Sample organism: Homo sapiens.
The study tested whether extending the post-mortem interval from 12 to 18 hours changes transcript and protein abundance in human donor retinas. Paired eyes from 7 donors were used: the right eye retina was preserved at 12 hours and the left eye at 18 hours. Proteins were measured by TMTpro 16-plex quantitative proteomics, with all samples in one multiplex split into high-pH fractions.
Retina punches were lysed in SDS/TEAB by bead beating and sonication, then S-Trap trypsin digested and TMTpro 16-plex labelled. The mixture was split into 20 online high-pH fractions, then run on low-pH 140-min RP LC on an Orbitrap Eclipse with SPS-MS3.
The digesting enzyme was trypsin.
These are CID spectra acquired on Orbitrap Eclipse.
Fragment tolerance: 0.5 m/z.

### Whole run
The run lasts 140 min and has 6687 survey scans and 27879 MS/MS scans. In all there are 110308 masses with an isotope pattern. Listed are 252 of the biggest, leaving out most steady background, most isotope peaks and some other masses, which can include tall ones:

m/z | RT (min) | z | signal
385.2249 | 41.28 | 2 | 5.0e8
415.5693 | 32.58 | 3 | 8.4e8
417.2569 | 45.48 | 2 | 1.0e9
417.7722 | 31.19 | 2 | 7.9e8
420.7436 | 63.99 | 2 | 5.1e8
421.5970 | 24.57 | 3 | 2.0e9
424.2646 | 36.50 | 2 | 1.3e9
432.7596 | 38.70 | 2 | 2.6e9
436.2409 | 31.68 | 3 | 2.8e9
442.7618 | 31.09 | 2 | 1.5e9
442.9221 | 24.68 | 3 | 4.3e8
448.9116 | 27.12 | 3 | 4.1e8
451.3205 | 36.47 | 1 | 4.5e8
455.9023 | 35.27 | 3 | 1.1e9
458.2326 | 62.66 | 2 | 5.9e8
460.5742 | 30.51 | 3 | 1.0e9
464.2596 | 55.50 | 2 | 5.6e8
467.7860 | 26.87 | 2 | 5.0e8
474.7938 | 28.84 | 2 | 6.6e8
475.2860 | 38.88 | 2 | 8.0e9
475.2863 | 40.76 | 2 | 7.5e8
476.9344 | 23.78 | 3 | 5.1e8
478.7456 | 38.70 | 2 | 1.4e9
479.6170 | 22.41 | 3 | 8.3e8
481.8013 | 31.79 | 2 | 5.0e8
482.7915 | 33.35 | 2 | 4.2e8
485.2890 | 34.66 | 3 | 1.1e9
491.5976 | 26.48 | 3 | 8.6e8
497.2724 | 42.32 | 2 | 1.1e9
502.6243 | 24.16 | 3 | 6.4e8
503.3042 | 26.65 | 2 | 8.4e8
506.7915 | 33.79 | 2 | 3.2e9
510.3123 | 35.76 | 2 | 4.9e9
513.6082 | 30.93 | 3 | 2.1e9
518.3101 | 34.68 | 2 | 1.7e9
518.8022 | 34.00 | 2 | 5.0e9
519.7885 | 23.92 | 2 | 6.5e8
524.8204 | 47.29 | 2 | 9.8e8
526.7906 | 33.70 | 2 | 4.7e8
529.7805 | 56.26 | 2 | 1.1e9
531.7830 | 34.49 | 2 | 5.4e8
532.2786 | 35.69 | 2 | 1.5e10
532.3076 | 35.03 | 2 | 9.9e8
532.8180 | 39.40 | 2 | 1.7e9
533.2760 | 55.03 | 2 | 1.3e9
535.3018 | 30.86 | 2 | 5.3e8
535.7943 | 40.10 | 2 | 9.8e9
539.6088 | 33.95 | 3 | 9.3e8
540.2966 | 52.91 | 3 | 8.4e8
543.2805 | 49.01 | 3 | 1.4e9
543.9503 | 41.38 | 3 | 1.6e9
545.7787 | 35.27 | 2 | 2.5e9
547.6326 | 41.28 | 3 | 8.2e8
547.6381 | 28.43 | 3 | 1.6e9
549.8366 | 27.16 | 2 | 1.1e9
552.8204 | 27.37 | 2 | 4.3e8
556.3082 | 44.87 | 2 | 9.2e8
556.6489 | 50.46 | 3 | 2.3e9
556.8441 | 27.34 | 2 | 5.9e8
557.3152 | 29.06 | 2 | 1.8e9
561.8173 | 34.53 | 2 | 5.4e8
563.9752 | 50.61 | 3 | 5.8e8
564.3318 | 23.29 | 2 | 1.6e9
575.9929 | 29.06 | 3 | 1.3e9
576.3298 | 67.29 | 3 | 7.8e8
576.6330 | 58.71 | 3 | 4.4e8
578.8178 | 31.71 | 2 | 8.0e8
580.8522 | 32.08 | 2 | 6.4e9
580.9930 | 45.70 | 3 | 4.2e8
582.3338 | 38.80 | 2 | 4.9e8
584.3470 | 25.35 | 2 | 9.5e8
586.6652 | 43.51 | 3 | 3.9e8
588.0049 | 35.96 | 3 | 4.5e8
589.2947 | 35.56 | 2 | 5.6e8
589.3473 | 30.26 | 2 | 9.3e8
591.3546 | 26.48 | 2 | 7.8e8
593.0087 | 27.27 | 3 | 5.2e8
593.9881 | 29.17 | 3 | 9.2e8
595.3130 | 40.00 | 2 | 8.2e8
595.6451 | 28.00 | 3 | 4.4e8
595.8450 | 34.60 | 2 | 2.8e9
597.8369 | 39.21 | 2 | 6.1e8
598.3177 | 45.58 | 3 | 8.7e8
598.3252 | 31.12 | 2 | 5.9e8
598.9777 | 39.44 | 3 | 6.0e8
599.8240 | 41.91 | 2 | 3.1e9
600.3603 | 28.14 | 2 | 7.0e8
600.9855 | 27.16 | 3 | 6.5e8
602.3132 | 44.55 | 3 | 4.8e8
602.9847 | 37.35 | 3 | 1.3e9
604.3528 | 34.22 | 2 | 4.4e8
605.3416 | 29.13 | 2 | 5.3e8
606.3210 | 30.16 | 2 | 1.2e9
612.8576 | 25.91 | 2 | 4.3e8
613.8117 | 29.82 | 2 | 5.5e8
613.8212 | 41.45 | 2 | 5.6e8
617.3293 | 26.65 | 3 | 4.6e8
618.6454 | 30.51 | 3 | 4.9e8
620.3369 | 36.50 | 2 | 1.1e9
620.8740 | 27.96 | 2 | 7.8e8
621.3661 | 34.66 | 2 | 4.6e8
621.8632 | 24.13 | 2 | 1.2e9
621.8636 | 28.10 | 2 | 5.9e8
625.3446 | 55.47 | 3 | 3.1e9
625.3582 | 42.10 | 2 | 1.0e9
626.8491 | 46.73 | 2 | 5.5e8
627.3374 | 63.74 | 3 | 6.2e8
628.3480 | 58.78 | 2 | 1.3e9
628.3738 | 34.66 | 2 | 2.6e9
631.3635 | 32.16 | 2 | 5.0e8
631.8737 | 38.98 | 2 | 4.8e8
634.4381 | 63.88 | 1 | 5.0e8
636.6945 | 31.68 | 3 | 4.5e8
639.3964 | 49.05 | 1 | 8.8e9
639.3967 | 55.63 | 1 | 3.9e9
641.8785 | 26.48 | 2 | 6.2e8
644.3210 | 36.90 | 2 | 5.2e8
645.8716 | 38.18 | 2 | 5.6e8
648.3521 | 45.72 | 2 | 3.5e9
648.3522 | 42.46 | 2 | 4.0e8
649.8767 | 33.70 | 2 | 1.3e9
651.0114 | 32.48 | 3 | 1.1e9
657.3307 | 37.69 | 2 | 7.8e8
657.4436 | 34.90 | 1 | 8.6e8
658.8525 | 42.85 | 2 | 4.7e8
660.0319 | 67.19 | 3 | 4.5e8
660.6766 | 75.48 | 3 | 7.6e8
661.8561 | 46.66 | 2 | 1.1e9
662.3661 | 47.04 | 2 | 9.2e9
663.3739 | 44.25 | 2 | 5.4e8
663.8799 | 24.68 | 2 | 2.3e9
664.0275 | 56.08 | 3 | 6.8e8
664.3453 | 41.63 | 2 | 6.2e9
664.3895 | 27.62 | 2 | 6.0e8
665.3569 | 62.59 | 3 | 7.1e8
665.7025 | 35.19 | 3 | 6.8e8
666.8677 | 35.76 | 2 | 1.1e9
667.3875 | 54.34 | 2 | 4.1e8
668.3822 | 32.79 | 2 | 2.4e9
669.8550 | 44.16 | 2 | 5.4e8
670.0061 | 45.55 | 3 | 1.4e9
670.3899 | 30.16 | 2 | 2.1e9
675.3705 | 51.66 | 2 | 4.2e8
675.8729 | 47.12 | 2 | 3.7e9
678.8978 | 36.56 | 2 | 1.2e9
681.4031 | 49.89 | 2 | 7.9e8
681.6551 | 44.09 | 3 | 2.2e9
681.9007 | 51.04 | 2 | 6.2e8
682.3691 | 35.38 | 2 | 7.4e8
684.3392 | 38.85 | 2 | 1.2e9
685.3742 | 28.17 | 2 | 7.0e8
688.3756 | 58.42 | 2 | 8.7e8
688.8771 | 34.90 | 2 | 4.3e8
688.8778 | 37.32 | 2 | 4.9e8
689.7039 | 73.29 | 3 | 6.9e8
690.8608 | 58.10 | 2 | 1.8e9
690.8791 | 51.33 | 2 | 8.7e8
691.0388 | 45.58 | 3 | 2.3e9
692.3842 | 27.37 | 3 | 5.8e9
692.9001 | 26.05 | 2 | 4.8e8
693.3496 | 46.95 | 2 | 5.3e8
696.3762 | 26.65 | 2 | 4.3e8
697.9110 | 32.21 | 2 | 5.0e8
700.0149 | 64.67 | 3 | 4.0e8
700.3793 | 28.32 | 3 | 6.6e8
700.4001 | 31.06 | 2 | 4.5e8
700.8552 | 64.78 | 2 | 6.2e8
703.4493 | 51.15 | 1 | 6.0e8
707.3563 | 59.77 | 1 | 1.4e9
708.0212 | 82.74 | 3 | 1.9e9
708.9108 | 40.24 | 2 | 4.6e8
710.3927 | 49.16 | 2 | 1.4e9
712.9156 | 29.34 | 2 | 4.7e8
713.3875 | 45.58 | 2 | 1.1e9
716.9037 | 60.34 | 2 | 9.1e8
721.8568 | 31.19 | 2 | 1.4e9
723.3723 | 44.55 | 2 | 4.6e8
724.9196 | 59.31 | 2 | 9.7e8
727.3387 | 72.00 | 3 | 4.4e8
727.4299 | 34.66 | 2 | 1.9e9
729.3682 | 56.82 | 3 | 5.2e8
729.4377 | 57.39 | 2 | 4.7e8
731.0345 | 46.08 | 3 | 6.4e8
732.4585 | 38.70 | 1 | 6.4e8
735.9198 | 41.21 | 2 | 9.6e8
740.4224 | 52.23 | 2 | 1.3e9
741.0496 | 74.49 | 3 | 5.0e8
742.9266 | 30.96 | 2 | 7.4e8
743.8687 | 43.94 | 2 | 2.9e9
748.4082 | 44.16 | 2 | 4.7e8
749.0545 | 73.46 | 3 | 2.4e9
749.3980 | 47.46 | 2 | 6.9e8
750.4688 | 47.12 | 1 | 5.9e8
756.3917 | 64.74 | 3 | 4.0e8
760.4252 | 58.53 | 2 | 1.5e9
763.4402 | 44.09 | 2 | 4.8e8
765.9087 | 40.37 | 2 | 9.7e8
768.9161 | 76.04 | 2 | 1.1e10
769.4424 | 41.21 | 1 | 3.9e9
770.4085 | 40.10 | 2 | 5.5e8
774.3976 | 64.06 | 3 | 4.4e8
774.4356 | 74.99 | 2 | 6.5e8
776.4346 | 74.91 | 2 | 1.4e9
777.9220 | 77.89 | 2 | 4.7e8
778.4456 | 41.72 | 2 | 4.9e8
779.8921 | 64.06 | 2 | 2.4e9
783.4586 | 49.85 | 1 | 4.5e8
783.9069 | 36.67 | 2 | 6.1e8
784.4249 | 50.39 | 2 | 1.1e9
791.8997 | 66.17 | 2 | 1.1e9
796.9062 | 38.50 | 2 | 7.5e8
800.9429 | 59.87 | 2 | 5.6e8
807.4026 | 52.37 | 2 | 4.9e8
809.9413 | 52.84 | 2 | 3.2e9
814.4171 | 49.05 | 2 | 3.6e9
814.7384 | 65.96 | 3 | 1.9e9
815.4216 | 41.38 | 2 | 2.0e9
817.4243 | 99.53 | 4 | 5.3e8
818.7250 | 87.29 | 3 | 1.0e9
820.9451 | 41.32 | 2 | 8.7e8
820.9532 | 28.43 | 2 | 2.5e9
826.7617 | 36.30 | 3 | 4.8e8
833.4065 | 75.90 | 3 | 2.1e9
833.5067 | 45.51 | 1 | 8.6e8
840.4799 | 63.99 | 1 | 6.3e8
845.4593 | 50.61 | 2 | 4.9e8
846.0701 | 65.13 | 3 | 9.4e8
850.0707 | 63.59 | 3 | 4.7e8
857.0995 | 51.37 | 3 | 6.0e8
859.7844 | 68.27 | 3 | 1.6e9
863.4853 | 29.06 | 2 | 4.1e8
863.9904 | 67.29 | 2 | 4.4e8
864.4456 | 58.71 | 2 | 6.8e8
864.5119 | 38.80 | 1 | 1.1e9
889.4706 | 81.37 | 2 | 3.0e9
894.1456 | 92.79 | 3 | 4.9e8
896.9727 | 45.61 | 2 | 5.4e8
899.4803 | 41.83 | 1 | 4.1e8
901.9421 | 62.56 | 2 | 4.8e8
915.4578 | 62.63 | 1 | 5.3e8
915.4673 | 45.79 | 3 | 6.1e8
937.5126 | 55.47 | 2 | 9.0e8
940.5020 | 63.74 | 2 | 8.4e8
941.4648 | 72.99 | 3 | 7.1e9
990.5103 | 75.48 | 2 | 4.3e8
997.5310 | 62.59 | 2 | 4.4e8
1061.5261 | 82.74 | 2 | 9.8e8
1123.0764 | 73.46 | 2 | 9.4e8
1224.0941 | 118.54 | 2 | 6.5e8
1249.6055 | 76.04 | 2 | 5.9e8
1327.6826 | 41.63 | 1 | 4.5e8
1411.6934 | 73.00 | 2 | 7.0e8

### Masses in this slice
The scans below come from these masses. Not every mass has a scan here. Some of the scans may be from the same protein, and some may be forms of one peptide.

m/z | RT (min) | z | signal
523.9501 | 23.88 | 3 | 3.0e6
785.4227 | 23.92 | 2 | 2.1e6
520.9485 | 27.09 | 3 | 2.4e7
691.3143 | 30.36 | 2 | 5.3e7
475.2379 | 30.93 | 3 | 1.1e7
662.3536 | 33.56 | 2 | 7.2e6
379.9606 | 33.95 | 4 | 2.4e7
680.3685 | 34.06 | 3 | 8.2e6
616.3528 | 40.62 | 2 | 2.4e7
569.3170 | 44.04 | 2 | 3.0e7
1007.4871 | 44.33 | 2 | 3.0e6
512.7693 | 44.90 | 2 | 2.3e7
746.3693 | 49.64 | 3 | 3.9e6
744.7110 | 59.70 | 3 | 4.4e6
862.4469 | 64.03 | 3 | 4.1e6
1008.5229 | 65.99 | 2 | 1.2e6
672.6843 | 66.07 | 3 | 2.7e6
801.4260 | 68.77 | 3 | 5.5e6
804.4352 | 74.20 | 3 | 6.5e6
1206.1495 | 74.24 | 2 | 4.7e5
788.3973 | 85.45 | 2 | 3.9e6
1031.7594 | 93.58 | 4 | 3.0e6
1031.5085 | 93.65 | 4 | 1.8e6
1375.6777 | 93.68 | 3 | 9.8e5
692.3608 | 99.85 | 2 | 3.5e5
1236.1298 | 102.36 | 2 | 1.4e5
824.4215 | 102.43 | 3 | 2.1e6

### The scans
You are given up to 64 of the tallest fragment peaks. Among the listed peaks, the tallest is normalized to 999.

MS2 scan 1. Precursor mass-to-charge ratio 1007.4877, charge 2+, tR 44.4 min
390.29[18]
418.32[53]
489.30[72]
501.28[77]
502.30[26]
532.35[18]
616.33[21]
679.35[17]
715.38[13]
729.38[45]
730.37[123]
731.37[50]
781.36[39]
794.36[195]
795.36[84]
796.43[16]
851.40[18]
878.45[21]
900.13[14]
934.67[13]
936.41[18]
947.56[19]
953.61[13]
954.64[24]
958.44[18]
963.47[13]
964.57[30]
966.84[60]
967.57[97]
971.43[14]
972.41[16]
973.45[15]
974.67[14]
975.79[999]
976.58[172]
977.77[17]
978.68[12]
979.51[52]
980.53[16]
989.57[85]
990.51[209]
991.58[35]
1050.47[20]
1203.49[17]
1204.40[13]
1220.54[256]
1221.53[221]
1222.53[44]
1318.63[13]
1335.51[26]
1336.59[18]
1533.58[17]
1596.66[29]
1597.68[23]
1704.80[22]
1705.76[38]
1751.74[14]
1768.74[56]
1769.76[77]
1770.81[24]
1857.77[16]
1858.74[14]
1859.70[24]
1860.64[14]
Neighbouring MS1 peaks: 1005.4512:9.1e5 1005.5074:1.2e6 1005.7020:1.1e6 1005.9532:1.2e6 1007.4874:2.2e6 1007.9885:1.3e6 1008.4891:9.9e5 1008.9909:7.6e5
Best hit: (tmtpro)-INM(ox)N(deam)GINNSSGMVDAR
Confidence in the match: 99%
Runners-up: none close
Peak annotations:
  390.29 a1
  418.32 b1
  532.35 b2
  679.35 b3
  794.36 b4
  795.36 b4 iso1
  851.40 b5
  964.57 b6
  1220.54 y12
  1221.53 y12 iso1
  1335.51 y13
  1336.59 y13 iso1
  1596.66 y15
  1597.68 y15 iso1
  1768.74 b14

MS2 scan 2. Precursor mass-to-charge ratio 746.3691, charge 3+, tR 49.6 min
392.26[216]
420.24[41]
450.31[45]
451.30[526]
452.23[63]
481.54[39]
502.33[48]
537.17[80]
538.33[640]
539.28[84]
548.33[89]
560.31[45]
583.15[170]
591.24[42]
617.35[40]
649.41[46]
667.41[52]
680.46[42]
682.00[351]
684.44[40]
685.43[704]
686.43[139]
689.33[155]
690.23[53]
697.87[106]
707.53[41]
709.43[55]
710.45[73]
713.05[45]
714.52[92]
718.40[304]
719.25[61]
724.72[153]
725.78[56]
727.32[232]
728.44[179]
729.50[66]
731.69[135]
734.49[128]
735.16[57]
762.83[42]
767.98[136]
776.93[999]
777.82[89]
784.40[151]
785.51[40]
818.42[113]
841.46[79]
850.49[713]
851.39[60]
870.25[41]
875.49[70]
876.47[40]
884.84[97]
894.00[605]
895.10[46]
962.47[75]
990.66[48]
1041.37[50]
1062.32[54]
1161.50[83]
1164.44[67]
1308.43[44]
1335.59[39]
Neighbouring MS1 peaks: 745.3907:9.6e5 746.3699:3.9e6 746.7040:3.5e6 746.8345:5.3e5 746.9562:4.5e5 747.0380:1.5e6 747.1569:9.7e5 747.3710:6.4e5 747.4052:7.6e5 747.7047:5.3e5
Best hit: (tmtpro)-SPAEEGSSDC(cam)EVFSK(tmtpro)
Confidence in the match: 99%
Runners-up: none close
Peak annotations:
  392.26 b1
  451.30 y1
  452.23 y1 iso1
  538.33 y2
  539.28 y2 iso1
  560.31 b3
  583.15 b9++
  667.41 y3-H2O
  682.00 y9++
  685.43 y3
  686.43 y3 iso1
  689.33 b4
  690.23 b4 iso1
  710.45 y10++
  718.40 b11-H2O++
  727.32 b11++
  767.98 b12-H2O++
  776.93 b12++
  784.40 y4
  785.51 y4 iso1
  818.42 b5
  841.46 b13-H2O++
  850.49 b13++
  875.49 b6
  876.47 b6 iso1
  884.84 b14-H2O++
  894.00 b14++
  962.47 b7
  1164.44 b9

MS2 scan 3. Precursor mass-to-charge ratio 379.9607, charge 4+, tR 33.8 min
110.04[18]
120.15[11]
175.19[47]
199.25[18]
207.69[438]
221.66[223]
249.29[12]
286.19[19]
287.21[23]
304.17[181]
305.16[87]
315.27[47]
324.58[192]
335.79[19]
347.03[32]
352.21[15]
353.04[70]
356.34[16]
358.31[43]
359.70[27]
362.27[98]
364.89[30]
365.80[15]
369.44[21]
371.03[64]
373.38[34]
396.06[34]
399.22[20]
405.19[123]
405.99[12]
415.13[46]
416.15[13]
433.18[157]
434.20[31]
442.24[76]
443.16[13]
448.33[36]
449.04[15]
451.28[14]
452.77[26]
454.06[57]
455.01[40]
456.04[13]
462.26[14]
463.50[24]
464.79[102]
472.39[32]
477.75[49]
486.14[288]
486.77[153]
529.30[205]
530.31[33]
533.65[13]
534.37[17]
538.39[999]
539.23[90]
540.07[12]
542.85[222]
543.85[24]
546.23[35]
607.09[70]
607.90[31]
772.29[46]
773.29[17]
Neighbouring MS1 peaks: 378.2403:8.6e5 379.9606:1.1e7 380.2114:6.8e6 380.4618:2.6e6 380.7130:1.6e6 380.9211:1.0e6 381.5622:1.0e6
Best hit: (tmtpro)-HFRPELEER
Confidence in the match: 99%
Runners-up: none close
Peak annotations:
  175.19 y1
  221.66 b1++
  304.17 y2
  324.58 b5+++
  362.27 b6+++
  373.38 b3++
  405.19 b7+++
  415.13 y3-H2O
  416.15 y3-H2O iso1
  433.18 y3
  434.20 y3 iso1
  442.24 b1
  443.16 b1 iso1
  464.79 y7++
  486.14 b5++
  529.30 y8-H2O++ or y4-NH3
  538.39 y8++
  542.85 b6++
  546.23 y4
  772.29 y6
  773.29 y6 iso1

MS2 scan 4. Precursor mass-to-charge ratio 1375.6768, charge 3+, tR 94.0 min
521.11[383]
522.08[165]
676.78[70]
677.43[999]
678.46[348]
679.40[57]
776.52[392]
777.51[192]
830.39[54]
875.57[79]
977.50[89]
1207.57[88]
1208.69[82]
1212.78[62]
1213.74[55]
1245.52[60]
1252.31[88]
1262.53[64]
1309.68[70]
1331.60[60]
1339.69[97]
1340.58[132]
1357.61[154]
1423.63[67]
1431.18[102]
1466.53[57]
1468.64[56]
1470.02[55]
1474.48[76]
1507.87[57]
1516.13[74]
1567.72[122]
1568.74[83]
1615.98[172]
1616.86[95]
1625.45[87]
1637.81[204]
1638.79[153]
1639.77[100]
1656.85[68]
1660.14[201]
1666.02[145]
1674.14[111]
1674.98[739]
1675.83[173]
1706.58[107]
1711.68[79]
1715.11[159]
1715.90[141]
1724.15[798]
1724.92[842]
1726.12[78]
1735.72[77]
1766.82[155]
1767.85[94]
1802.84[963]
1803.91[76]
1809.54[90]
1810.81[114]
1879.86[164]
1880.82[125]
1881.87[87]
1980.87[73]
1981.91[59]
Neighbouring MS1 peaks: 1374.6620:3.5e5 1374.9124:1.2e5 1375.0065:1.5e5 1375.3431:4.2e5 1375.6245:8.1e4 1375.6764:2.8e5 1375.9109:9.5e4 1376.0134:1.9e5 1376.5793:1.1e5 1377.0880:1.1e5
Best hit: (tmtpro)-NQDDSLTETDTLEITDQ(deam)DMFGDASTSLVVPEK(tmtpro) isolated at M+1
Confidence in the match: 65%
Runners-up: (tmtpro)-NQDDSLTETDTLEITDQDMFGDASTSLVVPEK(tmtpro) isolated at M+2 - 25%
Peak annotations (best match):
  677.43 y3
  678.46 y3 iso1
  776.52 y4
  777.51 y4 iso1
  875.57 y5
  977.50 b6
  1207.57 b8
  1208.69 b8 iso1
  1309.68 b20++
  1423.63 b10
  1431.18 b23++
  1516.13 b25-H2O++
  1625.45 b27++
  1637.81 b12
  1638.79 b12 iso1
  1674.98 b28++
  1724.15 b29++
  1766.82 b13
  1767.85 b13 iso1
  1879.86 b14
  1880.82 b14 iso1
  1980.87 b15
  1981.91 b15 iso1

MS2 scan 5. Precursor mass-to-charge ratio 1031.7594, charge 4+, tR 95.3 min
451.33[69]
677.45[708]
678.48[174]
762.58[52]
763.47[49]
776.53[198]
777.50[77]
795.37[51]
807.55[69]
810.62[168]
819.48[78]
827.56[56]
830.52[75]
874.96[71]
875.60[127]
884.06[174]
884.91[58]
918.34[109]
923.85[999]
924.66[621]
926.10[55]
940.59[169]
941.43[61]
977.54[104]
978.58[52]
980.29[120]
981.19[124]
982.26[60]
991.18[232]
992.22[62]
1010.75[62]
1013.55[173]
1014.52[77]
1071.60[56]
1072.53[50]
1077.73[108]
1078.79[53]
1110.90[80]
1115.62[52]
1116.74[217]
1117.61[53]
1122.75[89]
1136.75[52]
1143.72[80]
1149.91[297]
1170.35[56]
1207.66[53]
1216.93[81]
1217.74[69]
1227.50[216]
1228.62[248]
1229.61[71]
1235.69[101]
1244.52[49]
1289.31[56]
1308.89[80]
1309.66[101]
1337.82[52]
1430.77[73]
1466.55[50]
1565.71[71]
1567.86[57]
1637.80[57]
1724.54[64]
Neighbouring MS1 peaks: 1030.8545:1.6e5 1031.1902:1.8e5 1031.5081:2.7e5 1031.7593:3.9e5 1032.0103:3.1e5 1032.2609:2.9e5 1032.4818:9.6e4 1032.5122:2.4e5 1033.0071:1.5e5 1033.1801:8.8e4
Best hit: (tmtpro)-NQDDSLTETDTLEITDQDMFGDASTSLVVPEK(tmtpro) isolated at M+1
Confidence in the match: 90%
Runners-up: none close
Peak annotations:
  451.33 y1
  677.45 y3
  678.48 y3 iso1
  776.53 y4
  827.56 y13++
  875.60 y5
  884.06 b13++ or y14-H2O++
  940.59 b14++
  977.54 b6
  978.58 b6 iso1
  991.18 b15++
  1122.75 y18++
  1207.66 b8
  1235.69 b19++
  1337.82 b21++
  1430.77 b23++
  1637.80 b12

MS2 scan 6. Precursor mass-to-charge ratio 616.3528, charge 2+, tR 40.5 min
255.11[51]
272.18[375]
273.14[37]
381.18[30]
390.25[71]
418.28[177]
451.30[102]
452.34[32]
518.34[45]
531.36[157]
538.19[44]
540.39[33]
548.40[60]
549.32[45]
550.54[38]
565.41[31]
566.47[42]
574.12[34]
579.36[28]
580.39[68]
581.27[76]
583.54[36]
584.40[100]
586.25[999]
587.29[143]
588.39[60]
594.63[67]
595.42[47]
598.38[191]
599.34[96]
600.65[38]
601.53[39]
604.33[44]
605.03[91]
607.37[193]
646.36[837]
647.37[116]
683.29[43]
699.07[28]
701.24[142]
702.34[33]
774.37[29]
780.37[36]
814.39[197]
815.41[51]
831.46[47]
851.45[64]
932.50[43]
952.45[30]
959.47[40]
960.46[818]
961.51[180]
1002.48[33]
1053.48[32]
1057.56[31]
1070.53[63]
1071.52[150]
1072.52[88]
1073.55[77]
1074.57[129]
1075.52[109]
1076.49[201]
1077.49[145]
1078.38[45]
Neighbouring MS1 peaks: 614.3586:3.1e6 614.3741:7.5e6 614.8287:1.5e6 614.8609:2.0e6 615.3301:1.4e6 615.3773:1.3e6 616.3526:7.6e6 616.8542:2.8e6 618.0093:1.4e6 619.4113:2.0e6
Best hit: (tmtpro)-ILN(deam)GAGEPR
Confidence in the match: 99%
Runners-up: none close
Peak annotations:
  255.11 y2-NH3
  272.18 y2
  390.25 a1
  418.28 b1
  531.36 b2
  586.25 y6
  587.29 y6 iso1
  607.37 prec-H2O++
  646.36 b3
  647.37 b3 iso1
  683.29 y7-H2O
  701.24 y7
  702.34 y7 iso1
  774.37 b5
  814.39 y8
  815.41 y8 iso1
  831.46 b6
  932.50 a7
  960.46 b7
  961.51 b7 iso1
  1057.56 b8

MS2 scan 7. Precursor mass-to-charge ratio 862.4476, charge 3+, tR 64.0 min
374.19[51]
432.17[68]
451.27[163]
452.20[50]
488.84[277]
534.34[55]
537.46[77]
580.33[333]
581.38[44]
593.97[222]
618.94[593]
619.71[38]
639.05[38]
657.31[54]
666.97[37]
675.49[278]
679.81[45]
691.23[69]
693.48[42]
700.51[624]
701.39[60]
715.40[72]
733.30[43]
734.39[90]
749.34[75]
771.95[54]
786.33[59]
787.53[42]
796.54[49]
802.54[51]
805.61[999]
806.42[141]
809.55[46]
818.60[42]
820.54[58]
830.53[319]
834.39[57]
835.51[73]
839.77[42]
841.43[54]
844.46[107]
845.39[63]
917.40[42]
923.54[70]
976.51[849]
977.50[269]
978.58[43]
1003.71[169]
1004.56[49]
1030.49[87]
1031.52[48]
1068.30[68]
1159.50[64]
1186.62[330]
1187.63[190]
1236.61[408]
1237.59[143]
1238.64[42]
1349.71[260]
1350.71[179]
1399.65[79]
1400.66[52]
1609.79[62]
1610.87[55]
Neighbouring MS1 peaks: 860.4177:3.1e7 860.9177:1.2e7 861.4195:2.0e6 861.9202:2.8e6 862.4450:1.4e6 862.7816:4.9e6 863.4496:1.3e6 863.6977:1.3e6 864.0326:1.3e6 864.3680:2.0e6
Best hit: (tmtpro)-NDSQNLPIYPSEDDIEK(tmtpro)
Confidence in the match: 99%
Runners-up: none close
Peak annotations:
  451.27 y1
  452.20 y1 iso1
  488.84 b6++
  534.34 b2
  580.33 y2
  581.38 y2 iso1
  593.97 b8++
  618.94 y8++
  675.49 b9++
  693.48 y3
  700.51 y9++
  749.34 b4
  805.61 y11++
  923.54 y5
  976.51 b6
  977.50 b6 iso1
  1003.71 b15++
  1186.62 b8
  1187.63 b8 iso1
  1236.61 y8
  1237.59 y8 iso1
  1349.71 b9
  1350.71 b9 iso1
  1399.65 y9
  1400.66 y9 iso1
  1609.79 y11
  1610.87 y11 iso1

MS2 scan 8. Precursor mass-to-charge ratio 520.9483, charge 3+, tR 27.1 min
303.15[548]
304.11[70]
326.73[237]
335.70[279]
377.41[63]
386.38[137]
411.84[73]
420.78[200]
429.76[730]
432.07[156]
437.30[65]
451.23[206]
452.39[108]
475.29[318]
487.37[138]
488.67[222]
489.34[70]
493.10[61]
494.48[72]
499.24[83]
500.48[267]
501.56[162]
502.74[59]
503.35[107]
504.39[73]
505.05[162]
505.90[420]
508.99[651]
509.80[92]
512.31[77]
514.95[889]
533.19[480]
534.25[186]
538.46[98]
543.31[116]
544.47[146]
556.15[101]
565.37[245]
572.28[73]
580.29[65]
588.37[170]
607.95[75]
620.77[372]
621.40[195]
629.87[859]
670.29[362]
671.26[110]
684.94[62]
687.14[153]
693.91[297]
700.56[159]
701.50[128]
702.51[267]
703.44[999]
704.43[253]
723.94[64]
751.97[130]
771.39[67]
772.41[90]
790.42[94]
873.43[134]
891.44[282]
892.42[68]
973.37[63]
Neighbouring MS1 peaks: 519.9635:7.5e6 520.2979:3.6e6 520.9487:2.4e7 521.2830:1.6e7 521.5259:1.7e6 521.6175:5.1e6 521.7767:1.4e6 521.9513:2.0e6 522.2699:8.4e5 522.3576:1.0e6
Best hit: (tmtpro)-GIIDSTHTEQR
Confidence in the match: 99%
Runners-up: none close
Peak annotations:
  303.15 y2
  326.73 y5-H2O++
  335.70 y5++
  386.38 y6++
  429.76 y7++
  432.07 y3
  437.30 b6-H2O++
  475.29 b2
  487.37 y8++
  505.90 b7-H2O++
  533.19 y4
  534.25 y4 iso1
  565.37 b8++
  588.37 b3
  620.77 b9-H2O++
  629.87 b9++
  670.29 y5
  671.26 y5 iso1
  684.94 b10-H2O++
  693.91 b10++
  703.44 b4
  704.43 b4 iso1
  771.39 y6
  772.41 b5-H2O
  790.42 b5
  873.43 b6-H2O
  891.44 b6
  892.42 b6 iso1
  973.37 y8

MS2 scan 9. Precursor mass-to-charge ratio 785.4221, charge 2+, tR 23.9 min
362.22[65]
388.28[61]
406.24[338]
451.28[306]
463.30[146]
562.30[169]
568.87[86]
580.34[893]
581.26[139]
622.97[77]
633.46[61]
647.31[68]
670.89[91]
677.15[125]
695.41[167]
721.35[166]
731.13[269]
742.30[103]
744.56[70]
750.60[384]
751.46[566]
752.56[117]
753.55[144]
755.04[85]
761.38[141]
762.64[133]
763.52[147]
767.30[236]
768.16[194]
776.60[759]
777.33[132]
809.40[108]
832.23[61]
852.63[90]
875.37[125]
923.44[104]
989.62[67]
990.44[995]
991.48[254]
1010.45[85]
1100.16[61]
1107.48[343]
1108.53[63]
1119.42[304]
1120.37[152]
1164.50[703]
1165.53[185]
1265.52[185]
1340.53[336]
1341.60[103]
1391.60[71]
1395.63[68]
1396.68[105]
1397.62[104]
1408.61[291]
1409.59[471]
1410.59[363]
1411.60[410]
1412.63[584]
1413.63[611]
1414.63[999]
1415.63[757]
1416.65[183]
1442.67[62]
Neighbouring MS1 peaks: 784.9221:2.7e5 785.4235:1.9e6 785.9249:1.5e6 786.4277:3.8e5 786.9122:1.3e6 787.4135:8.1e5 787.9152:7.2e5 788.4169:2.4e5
Best hit: (tmtpro)-TGPSNNDEK(tmtpro)
Confidence in the match: 99%
Runners-up: none close
Peak annotations:
  406.24 b1
  451.28 y1
  463.30 b2
  562.30 y2-H2O
  580.34 y2
  581.26 y2 iso1
  647.31 b4
  695.41 y3
  761.38 b5
  776.60 prec-H2O++
  777.33 prec-NH3++
  809.40 y4
  875.37 b6
  923.44 y5
  990.44 b7
  991.48 b7 iso1
  1010.45 y6
  1107.48 y7
  1108.53 y7 iso1
  1119.42 b8
  1120.37 b8 iso1
  1164.50 y8
  1165.53 y8 iso1

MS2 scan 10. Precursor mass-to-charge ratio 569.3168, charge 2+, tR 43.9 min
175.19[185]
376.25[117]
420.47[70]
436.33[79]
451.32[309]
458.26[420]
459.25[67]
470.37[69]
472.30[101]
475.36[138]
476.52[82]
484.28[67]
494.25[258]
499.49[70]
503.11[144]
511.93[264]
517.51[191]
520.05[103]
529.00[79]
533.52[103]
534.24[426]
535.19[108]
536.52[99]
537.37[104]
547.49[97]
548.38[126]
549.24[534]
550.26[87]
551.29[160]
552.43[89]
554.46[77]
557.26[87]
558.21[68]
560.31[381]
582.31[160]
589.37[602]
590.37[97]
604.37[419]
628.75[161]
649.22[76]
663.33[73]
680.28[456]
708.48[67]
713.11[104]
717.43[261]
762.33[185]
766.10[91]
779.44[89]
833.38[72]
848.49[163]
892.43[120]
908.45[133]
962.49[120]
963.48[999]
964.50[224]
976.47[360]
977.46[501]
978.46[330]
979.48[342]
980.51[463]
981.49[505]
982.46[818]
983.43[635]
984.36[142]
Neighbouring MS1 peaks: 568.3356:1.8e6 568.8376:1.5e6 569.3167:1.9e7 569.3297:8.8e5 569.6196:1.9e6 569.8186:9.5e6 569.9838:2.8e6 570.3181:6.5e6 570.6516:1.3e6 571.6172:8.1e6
Best hit: (tmtpro)-AVELMDR
Confidence in the match: 99%
Runners-up: none close
Peak annotations:
  175.19 y1
  376.25 b1
  475.36 b2
  534.24 y4
  535.19 y4 iso1
  560.31 prec-H2O++
  604.37 b3
  663.33 y5
  717.43 b4
  762.33 y6
  848.49 b5
  963.48 b6
  964.50 b6 iso1

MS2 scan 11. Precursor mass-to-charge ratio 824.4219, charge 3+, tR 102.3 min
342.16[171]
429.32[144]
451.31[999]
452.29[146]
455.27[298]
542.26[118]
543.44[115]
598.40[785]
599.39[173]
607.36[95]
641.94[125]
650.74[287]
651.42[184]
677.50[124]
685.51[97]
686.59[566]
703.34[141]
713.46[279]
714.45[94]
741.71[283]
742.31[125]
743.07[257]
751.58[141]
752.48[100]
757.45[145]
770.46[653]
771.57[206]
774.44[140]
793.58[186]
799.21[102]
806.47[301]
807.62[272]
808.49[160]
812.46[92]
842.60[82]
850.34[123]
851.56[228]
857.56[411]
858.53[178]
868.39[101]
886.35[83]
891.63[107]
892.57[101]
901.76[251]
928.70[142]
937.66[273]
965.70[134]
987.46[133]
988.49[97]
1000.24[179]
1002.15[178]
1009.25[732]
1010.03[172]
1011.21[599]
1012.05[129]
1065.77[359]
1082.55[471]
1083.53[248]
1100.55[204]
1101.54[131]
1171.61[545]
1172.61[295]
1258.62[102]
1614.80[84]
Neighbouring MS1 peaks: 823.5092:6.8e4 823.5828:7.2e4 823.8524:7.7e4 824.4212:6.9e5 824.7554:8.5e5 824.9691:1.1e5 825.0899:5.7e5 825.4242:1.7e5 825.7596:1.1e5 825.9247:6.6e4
Best hit: (ac)-ADILSQSETLASQDLSGDFK(tmtpro)
Confidence in the match: 99%
Runners-up: none close
Peak annotations:
  342.16 b3
  429.32 y5++
  451.31 y1
  452.29 y1 iso1
  455.27 b4
  542.26 b5
  598.40 y2
  599.39 y2 iso1
  607.36 y8++
  677.50 y10-H2O++
  686.59 y10++
  713.46 y3
  714.45 y3 iso1
  743.07 y11++
  751.58 b14++
  757.45 b7
  770.46 y4
  771.57 y4 iso1
  793.58 y12++
  842.60 b16-H2O++
  851.56 b16++
  857.56 y5
  858.53 y5 iso1
  868.39 b8-H2O
  886.35 b8
  901.76 y14++
  937.66 b18++
  965.70 y15++
  987.46 b9
  988.49 b9 iso1
  1002.15 b19-H2O++
  1009.25 y16++
  1011.21 b19++
  1065.77 y17++
  1082.55 b10-H2O
  1083.53 b10-H2O iso1
  1100.55 b10
  1101.54 b10 iso1
  1171.61 b11
  1172.61 b11 iso1
  1258.62 b12
  1614.80 b15

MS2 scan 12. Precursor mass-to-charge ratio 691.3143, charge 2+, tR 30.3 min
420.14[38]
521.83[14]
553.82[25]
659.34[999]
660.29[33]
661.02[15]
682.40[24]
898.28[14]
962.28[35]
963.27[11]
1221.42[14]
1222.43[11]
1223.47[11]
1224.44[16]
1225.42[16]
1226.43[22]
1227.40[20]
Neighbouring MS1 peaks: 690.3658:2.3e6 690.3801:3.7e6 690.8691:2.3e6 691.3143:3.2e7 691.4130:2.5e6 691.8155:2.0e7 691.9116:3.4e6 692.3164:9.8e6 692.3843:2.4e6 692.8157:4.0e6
Best hit: (tmtpro)-DGYYM(ox)RPC(cam)
Confidence in the match: 40%
Runners-up: none close
Peak annotations:
  420.14 b1
  553.82 b6++
  682.40 prec-H2O++
  962.28 y7
  963.27 y7 iso1

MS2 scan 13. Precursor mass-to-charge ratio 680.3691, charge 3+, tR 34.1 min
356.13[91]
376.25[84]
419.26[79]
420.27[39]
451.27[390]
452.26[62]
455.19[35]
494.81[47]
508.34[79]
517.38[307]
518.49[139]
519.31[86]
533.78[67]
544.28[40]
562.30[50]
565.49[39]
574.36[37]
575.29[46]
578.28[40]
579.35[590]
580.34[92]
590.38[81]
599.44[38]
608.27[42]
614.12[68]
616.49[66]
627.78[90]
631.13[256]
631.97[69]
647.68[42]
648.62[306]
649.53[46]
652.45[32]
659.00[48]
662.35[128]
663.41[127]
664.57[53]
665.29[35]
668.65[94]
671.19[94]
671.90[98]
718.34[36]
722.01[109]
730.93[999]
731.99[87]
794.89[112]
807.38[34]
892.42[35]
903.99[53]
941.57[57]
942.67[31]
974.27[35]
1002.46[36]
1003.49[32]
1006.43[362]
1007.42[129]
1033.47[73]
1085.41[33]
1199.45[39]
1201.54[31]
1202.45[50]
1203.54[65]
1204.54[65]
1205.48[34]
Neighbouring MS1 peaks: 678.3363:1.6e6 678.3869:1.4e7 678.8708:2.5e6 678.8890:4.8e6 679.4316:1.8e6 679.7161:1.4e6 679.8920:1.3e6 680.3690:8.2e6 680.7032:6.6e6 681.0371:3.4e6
Best hit: (tmtpro)-APASSSSNPEEVQK(tmtpro)
Confidence in the match: 99%
Runners-up: none close
Peak annotations:
  376.25 b1
  451.27 y1
  452.26 y1 iso1
  517.38 y6++
  544.28 b3
  562.30 y2-NH3
  574.36 y7++
  579.35 y2
  580.34 y2 iso1
  718.34 b5
  722.01 b12-H2O++
  730.93 b12++
  794.89 b13++
  807.38 y4
  892.42 b7
  1006.43 b8
  1007.42 b8 iso1
  1033.47 y6

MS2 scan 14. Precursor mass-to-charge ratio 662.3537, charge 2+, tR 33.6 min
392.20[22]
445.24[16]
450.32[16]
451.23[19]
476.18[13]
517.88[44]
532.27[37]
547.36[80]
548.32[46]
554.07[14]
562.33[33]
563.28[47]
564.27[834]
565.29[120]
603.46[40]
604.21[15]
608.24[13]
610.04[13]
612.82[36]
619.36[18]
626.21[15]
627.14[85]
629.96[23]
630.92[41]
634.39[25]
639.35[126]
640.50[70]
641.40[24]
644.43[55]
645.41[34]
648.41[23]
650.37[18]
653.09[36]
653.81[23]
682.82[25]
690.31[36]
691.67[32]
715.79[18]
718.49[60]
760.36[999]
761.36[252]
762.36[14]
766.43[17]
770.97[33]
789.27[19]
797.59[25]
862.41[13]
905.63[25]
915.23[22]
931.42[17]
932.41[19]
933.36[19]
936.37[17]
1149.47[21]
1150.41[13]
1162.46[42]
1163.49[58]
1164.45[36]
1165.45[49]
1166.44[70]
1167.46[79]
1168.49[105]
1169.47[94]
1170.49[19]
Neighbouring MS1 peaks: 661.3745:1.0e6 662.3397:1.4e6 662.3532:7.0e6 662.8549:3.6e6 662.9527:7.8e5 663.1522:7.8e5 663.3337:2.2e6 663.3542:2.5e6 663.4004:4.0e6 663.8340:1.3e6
Best hit: (tmtpro)-SGDPQFGGVR
Confidence in the match: 90%
Runners-up: none close
Peak annotations:
  392.20 b1
  547.36 b3-NH3
  564.27 b3
  565.29 b3 iso1
  760.36 y7
  761.36 y7 iso1
  1149.47 b9
  1150.41 b9 iso1

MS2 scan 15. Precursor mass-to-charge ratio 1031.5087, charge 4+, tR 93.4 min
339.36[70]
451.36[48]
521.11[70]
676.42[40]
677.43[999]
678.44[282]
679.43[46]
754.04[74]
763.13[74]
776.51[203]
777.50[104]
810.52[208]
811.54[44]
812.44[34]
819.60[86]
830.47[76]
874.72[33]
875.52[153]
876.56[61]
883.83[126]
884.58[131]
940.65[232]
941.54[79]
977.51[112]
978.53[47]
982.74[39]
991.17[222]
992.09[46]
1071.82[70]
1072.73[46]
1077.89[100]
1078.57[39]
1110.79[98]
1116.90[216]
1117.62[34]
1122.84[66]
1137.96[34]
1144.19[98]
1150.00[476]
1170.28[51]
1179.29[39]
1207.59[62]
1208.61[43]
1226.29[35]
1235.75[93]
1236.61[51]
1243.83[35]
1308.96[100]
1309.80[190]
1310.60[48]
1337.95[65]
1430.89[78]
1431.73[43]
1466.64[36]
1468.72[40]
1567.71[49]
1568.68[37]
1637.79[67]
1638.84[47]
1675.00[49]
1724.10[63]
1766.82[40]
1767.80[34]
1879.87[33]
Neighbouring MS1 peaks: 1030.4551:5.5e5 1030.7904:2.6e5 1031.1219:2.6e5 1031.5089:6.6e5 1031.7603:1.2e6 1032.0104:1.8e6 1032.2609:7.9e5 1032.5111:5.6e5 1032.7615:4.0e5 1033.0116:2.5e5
Best hit: (tmtpro)-NQDDSLTETDTLEITDQDMFGDASTSLVVPEK(tmtpro)
Confidence in the match: 90%
Runners-up: none close
Peak annotations:
  339.36 y3++
  451.36 y1
  677.43 y3
  678.44 y3 iso1
  754.04 y12++
  776.51 y4
  777.50 y4 iso1
  819.60 b12++
  875.52 y5
  876.56 y5 iso1
  940.65 b14++
  977.51 b6
  978.53 b6 iso1
  991.17 b15++
  1078.57 b7
  1122.84 y18++
  1179.29 y19++
  1207.59 b8
  1208.61 b8 iso1
  1235.75 b19++
  1243.83 y20++
  1308.96 b20++
  1430.89 b23++
  1637.79 b12
  1638.84 b12 iso1
  1766.82 b13
  1767.80 b13 iso1
  1879.87 b14

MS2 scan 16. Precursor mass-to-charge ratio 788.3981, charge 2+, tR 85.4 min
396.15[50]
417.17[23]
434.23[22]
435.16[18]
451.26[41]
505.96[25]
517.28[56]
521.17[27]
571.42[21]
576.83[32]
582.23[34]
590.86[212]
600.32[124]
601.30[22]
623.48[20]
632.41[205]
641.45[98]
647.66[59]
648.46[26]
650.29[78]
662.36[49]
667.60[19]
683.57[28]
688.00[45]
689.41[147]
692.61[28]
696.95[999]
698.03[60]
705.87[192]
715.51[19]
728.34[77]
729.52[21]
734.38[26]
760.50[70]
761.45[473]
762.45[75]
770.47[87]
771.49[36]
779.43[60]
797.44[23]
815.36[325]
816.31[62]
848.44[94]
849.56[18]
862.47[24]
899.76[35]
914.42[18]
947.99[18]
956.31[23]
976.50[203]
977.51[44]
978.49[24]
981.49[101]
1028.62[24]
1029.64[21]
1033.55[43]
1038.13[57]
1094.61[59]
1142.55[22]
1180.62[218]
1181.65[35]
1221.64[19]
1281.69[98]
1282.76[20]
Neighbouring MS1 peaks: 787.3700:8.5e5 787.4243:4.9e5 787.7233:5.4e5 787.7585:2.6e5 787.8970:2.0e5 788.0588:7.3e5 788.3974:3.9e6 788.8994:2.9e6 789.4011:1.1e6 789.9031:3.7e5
Best hit: (tmtpro)-EDLVSQGFTEF
Confidence in the match: 99%
Runners-up: none close
Peak annotations:
  396.15 y3
  434.23 b1
  582.23 y5-H2O
  600.32 y5
  601.30 y5 iso1
  662.36 b3
  728.34 y6
  729.52 y6 iso1
  761.45 b4
  762.45 b4 iso1
  779.43 prec-H2O++
  797.44 y7-H2O
  815.36 y7
  816.31 y7 iso1
  848.44 b5
  849.56 b5 iso1
  976.50 b6
  977.51 b6 iso1
  1033.55 b7
  1142.55 y10
  1180.62 b8
  1181.65 b8 iso1
  1281.69 b9
  1282.76 b9 iso1

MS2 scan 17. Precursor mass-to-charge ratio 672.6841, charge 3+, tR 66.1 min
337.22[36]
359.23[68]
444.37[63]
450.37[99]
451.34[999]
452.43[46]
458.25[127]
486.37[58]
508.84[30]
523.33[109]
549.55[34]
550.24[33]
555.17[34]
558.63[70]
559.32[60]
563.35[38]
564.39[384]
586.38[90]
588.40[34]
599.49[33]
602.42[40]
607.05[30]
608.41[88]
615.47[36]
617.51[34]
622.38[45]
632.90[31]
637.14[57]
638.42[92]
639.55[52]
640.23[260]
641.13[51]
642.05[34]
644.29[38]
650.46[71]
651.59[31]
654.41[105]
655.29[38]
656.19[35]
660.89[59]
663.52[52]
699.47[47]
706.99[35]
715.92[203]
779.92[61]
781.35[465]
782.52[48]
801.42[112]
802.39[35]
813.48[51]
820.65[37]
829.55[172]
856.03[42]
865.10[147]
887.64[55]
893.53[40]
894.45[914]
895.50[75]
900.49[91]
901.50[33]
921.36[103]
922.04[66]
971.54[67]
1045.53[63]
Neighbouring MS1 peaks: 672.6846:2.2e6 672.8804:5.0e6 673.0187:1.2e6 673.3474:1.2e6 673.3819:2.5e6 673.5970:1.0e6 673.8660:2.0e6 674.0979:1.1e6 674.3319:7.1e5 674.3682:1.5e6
Best hit: (tmtpro)-GEFYN(deam)EASNLQVAIR
Confidence in the match: 85%
Runners-up: none close
Peak annotations:
  359.23 y3
  458.25 y4
  486.37 y9++
  523.33 b6++
  586.38 y5
  608.41 y11++
  638.42 b3
  699.47 y6
  715.92 b10++
  801.42 b4
  802.39 b4 iso1
  813.48 y7
  829.55 b12++
  865.10 b13++
  900.49 y8
  901.50 y8 iso1
  921.36 b14++
  971.54 y9
  1045.53 b6

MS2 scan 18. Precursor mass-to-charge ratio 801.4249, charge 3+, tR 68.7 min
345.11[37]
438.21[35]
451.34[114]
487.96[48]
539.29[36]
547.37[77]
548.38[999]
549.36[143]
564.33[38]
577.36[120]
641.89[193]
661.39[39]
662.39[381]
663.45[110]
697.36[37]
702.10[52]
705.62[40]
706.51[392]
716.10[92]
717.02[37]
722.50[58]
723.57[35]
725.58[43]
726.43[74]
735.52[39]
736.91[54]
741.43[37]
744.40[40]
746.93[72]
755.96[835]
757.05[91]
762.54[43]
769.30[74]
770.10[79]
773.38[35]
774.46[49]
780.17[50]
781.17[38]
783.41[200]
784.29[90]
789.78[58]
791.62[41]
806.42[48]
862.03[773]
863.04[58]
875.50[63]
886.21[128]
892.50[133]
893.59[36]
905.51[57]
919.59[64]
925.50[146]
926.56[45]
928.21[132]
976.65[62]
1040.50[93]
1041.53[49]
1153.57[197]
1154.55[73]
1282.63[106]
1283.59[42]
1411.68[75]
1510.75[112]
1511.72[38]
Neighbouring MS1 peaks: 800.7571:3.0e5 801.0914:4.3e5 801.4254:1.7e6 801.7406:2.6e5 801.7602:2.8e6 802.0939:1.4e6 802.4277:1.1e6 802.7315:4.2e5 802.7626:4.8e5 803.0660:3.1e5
Best hit: (tmtpro)-YADGTIDIEEVTENPK(tmtpro)
Confidence in the match: 99%
Runners-up: none close
Peak annotations:
  451.34 y1
  539.29 b2
  548.38 y2
  549.36 y2 iso1
  577.36 b8++
  641.89 b9++
  662.39 y3
  663.45 y3 iso1
  697.36 b10-H2O++
  706.51 b10++
  746.93 b11-H2O++
  755.96 b11++
  773.38 y4-H2O
  774.46 y4-NH3
  806.42 b12++
  862.03 b13-H2O++
  892.50 y5
  893.59 y5 iso1
  925.50 b6
  926.56 b6 iso1
  928.21 b14++
  976.65 b15++
  1040.50 b7
  1041.53 b7 iso1
  1153.57 b8
  1154.55 b8 iso1
  1282.63 b9
  1283.59 b9 iso1
  1411.68 b10
  1510.75 b11
  1511.72 b11 iso1

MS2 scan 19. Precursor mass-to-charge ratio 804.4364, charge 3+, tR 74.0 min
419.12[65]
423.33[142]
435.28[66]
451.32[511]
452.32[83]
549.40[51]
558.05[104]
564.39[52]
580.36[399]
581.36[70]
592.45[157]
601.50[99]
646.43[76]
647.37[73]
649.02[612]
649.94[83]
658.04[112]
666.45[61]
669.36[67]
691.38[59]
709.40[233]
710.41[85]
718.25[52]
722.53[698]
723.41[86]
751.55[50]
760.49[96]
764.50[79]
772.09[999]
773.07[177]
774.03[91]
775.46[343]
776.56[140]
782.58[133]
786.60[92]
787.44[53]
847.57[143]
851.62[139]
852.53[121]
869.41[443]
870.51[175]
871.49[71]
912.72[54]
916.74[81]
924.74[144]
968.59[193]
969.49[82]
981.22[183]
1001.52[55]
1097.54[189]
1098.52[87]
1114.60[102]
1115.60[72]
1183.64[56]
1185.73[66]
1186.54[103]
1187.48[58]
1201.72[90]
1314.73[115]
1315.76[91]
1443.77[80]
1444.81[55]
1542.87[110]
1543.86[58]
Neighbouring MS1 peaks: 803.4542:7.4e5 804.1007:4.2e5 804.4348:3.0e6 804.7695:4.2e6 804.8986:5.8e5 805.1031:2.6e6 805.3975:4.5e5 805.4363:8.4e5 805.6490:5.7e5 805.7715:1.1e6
Best hit: (tmtpro)-EIVEPELSIEVC(cam)EEK(tmtpro)
Confidence in the match: 99%
Runners-up: none close
Peak annotations:
  435.28 y4++
  451.32 y1
  452.32 y1 iso1
  558.05 b7++
  580.36 y2
  581.36 y2 iso1
  592.45 b8-H2O++
  601.50 b8++
  646.43 b3
  649.02 b9-H2O++ or y8++
  658.04 b9++
  691.38 y3-H2O
  709.40 y3
  710.41 y3 iso1
  722.53 b10++
  772.09 b11++
  775.46 b4
  776.56 b4 iso1
  869.41 y4
  870.51 y4 iso1
  916.74 b13++
  968.59 y5
  969.49 y5 iso1
  981.22 b14++
  1001.52 b6
  1097.54 y6
  1098.52 y6 iso1
  1114.60 b7
  1115.60 b7 iso1
  1183.64 b8-H2O
  1201.72 b8
  1314.73 b9
  1315.76 b9 iso1
  1443.77 b10
  1444.81 b10 iso1
  1542.87 b11
  1543.86 b11 iso1

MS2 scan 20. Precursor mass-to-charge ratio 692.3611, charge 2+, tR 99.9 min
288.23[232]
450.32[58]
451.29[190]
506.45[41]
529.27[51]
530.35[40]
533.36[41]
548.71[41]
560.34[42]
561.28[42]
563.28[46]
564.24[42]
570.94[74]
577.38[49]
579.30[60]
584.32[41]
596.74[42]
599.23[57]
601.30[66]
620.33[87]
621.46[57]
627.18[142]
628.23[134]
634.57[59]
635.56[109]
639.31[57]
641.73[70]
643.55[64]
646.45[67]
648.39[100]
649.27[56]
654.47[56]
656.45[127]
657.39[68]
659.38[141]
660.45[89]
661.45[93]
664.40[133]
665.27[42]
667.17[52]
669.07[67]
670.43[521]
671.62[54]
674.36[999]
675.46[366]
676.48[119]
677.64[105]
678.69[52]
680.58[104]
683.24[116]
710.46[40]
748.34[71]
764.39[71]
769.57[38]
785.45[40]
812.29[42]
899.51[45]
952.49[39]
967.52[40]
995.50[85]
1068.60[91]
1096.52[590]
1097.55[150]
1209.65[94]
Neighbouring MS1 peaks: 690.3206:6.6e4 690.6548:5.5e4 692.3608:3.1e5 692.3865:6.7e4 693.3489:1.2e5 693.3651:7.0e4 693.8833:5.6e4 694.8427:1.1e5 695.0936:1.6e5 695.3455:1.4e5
Best hit: no reliable match

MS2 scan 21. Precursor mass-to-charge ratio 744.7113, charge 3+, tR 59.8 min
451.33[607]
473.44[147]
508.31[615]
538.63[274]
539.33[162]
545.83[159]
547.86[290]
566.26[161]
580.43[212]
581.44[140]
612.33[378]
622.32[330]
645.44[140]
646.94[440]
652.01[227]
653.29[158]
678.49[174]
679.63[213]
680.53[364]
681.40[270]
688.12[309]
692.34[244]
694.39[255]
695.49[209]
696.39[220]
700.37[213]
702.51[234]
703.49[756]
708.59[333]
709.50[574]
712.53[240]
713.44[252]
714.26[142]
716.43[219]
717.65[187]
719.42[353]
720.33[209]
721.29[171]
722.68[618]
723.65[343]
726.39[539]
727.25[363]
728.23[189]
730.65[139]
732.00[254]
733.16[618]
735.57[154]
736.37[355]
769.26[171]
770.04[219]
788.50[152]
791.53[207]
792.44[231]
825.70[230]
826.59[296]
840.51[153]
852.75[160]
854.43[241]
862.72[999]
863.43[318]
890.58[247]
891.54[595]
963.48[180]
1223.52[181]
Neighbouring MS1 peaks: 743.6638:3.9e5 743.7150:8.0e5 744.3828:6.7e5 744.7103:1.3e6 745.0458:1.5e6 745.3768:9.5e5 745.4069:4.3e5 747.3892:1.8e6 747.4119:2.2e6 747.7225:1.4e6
Best hit: (tmtpro)-EDEIATMEC(cam)INNGK(tmtpro)
Confidence in the match: 99%
Runners-up: none close
Peak annotations:
  451.33 y1
  508.31 y2
  547.86 b7++
  612.33 b8++
  622.32 y3
  692.34 b9++
  736.37 y4
  791.53 b4
  862.72 b12++
  891.54 b13++
  963.48 b6
  1223.52 b8

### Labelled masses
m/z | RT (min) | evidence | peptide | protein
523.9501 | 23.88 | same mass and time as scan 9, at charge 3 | (tmtpro)-TGPSNNDEK(tmtpro) | RP1
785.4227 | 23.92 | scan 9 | (tmtpro)-TGPSNNDEK(tmtpro) | RP1
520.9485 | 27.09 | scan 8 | (tmtpro)-GIIDSTHTEQR | ATP2B2
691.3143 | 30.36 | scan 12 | (tmtpro)-DGYYM(ox)RPC(cam) (only a guess) | ALDH9A1, if the peptide is right
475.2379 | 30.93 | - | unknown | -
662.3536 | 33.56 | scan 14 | (tmtpro)-SGDPQFGGVR | RP1
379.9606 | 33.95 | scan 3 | (tmtpro)-HFRPELEER | NDUFV1
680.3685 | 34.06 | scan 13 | (tmtpro)-APASSSSNPEEVQK(tmtpro) | SLC4A1AP
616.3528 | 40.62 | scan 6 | (tmtpro)-ILN(deam)GAGEPR | ATP2B2
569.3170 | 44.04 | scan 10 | (tmtpro)-AVELMDR | CKAP5
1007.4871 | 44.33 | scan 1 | (tmtpro)-INM(ox)N(deam)GINNSSGMVDAR | UBE2V2
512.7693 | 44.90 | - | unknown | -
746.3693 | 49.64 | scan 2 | (tmtpro)-SPAEEGSSDC(cam)EVFSK(tmtpro) | HSPA4
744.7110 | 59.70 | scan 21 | (tmtpro)-EDEIATMEC(cam)INNGK(tmtpro) | ALDH9A1
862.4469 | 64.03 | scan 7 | (tmtpro)-NDSQNLPIYPSEDDIEK(tmtpro) | RP1
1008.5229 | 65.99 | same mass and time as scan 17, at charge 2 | (tmtpro)-GEFYN(deam)EASNLQVAIR | NDUFV1
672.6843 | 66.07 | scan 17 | (tmtpro)-GEFYN(deam)EASNLQVAIR | NDUFV1
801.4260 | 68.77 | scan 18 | (tmtpro)-YADGTIDIEEVTENPK(tmtpro) | IGF1R
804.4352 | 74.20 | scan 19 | (tmtpro)-EIVEPELSIEVC(cam)EEK(tmtpro) | CKAP5
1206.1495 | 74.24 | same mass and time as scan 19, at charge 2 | (tmtpro)-EIVEPELSIEVC(cam)EEK(tmtpro) | CKAP5
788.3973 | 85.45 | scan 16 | (tmtpro)-EDLVSQGFTEF | OTUB1
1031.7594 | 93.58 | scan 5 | (tmtpro)-NQDDSLTETDTLEITDQDMFGDASTSLVVPEK(tmtpro) isolated at M+1 | PACS1
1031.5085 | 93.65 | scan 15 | (tmtpro)-NQDDSLTETDTLEITDQDMFGDASTSLVVPEK(tmtpro) | PACS1
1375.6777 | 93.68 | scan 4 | (tmtpro)-NQDDSLTETDTLEITDQ(deam)DMFGDASTSLVVPEK(tmtpro) isolated at M+1 (uncertain) | PACS1
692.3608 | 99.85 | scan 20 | unknown | -
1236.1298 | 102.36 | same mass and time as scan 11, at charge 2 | (ac)-ADILSQSETLASQDLSGDFK(tmtpro) | SLC4A1AP
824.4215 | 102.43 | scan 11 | (ac)-ADILSQSETLASQDLSGDFK(tmtpro) | SLC4A1AP

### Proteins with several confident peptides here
- Scans 3 and 17: 2 peptides of NADH dehydrogenase [ubiquinone] flavoprotein 1, mitochondrial (NDUFV1, P49821). These scans cover residues 160-174 and 441-449 of its 464 residues.
- Scans 6 and 8: 2 peptides of Plasma membrane calcium-transporting ATPase 2 (ATP2B2, Q01814). These scans cover residues 638-646 and 802-812 of its 1243 residues.
- Scans 7, 9 and 14: 3 peptides of Oxygen-regulated protein 1 (RP1, P56715). These scans cover residues 43-52, 305-321 and 356-364 of its 2156 residues.
- Scans 10 and 19: 2 peptides of Cytoskeleton-associated protein 5 (CKAP5, Q14008). These scans cover residues 581-595 and 626-632 of its 2032 residues.
- Scans 11 and 13: 2 peptides of Kanadaptin (SLC4A1AP, Q9BWU0). These scans cover residues 2-21 and 35-48 of its 742 residues.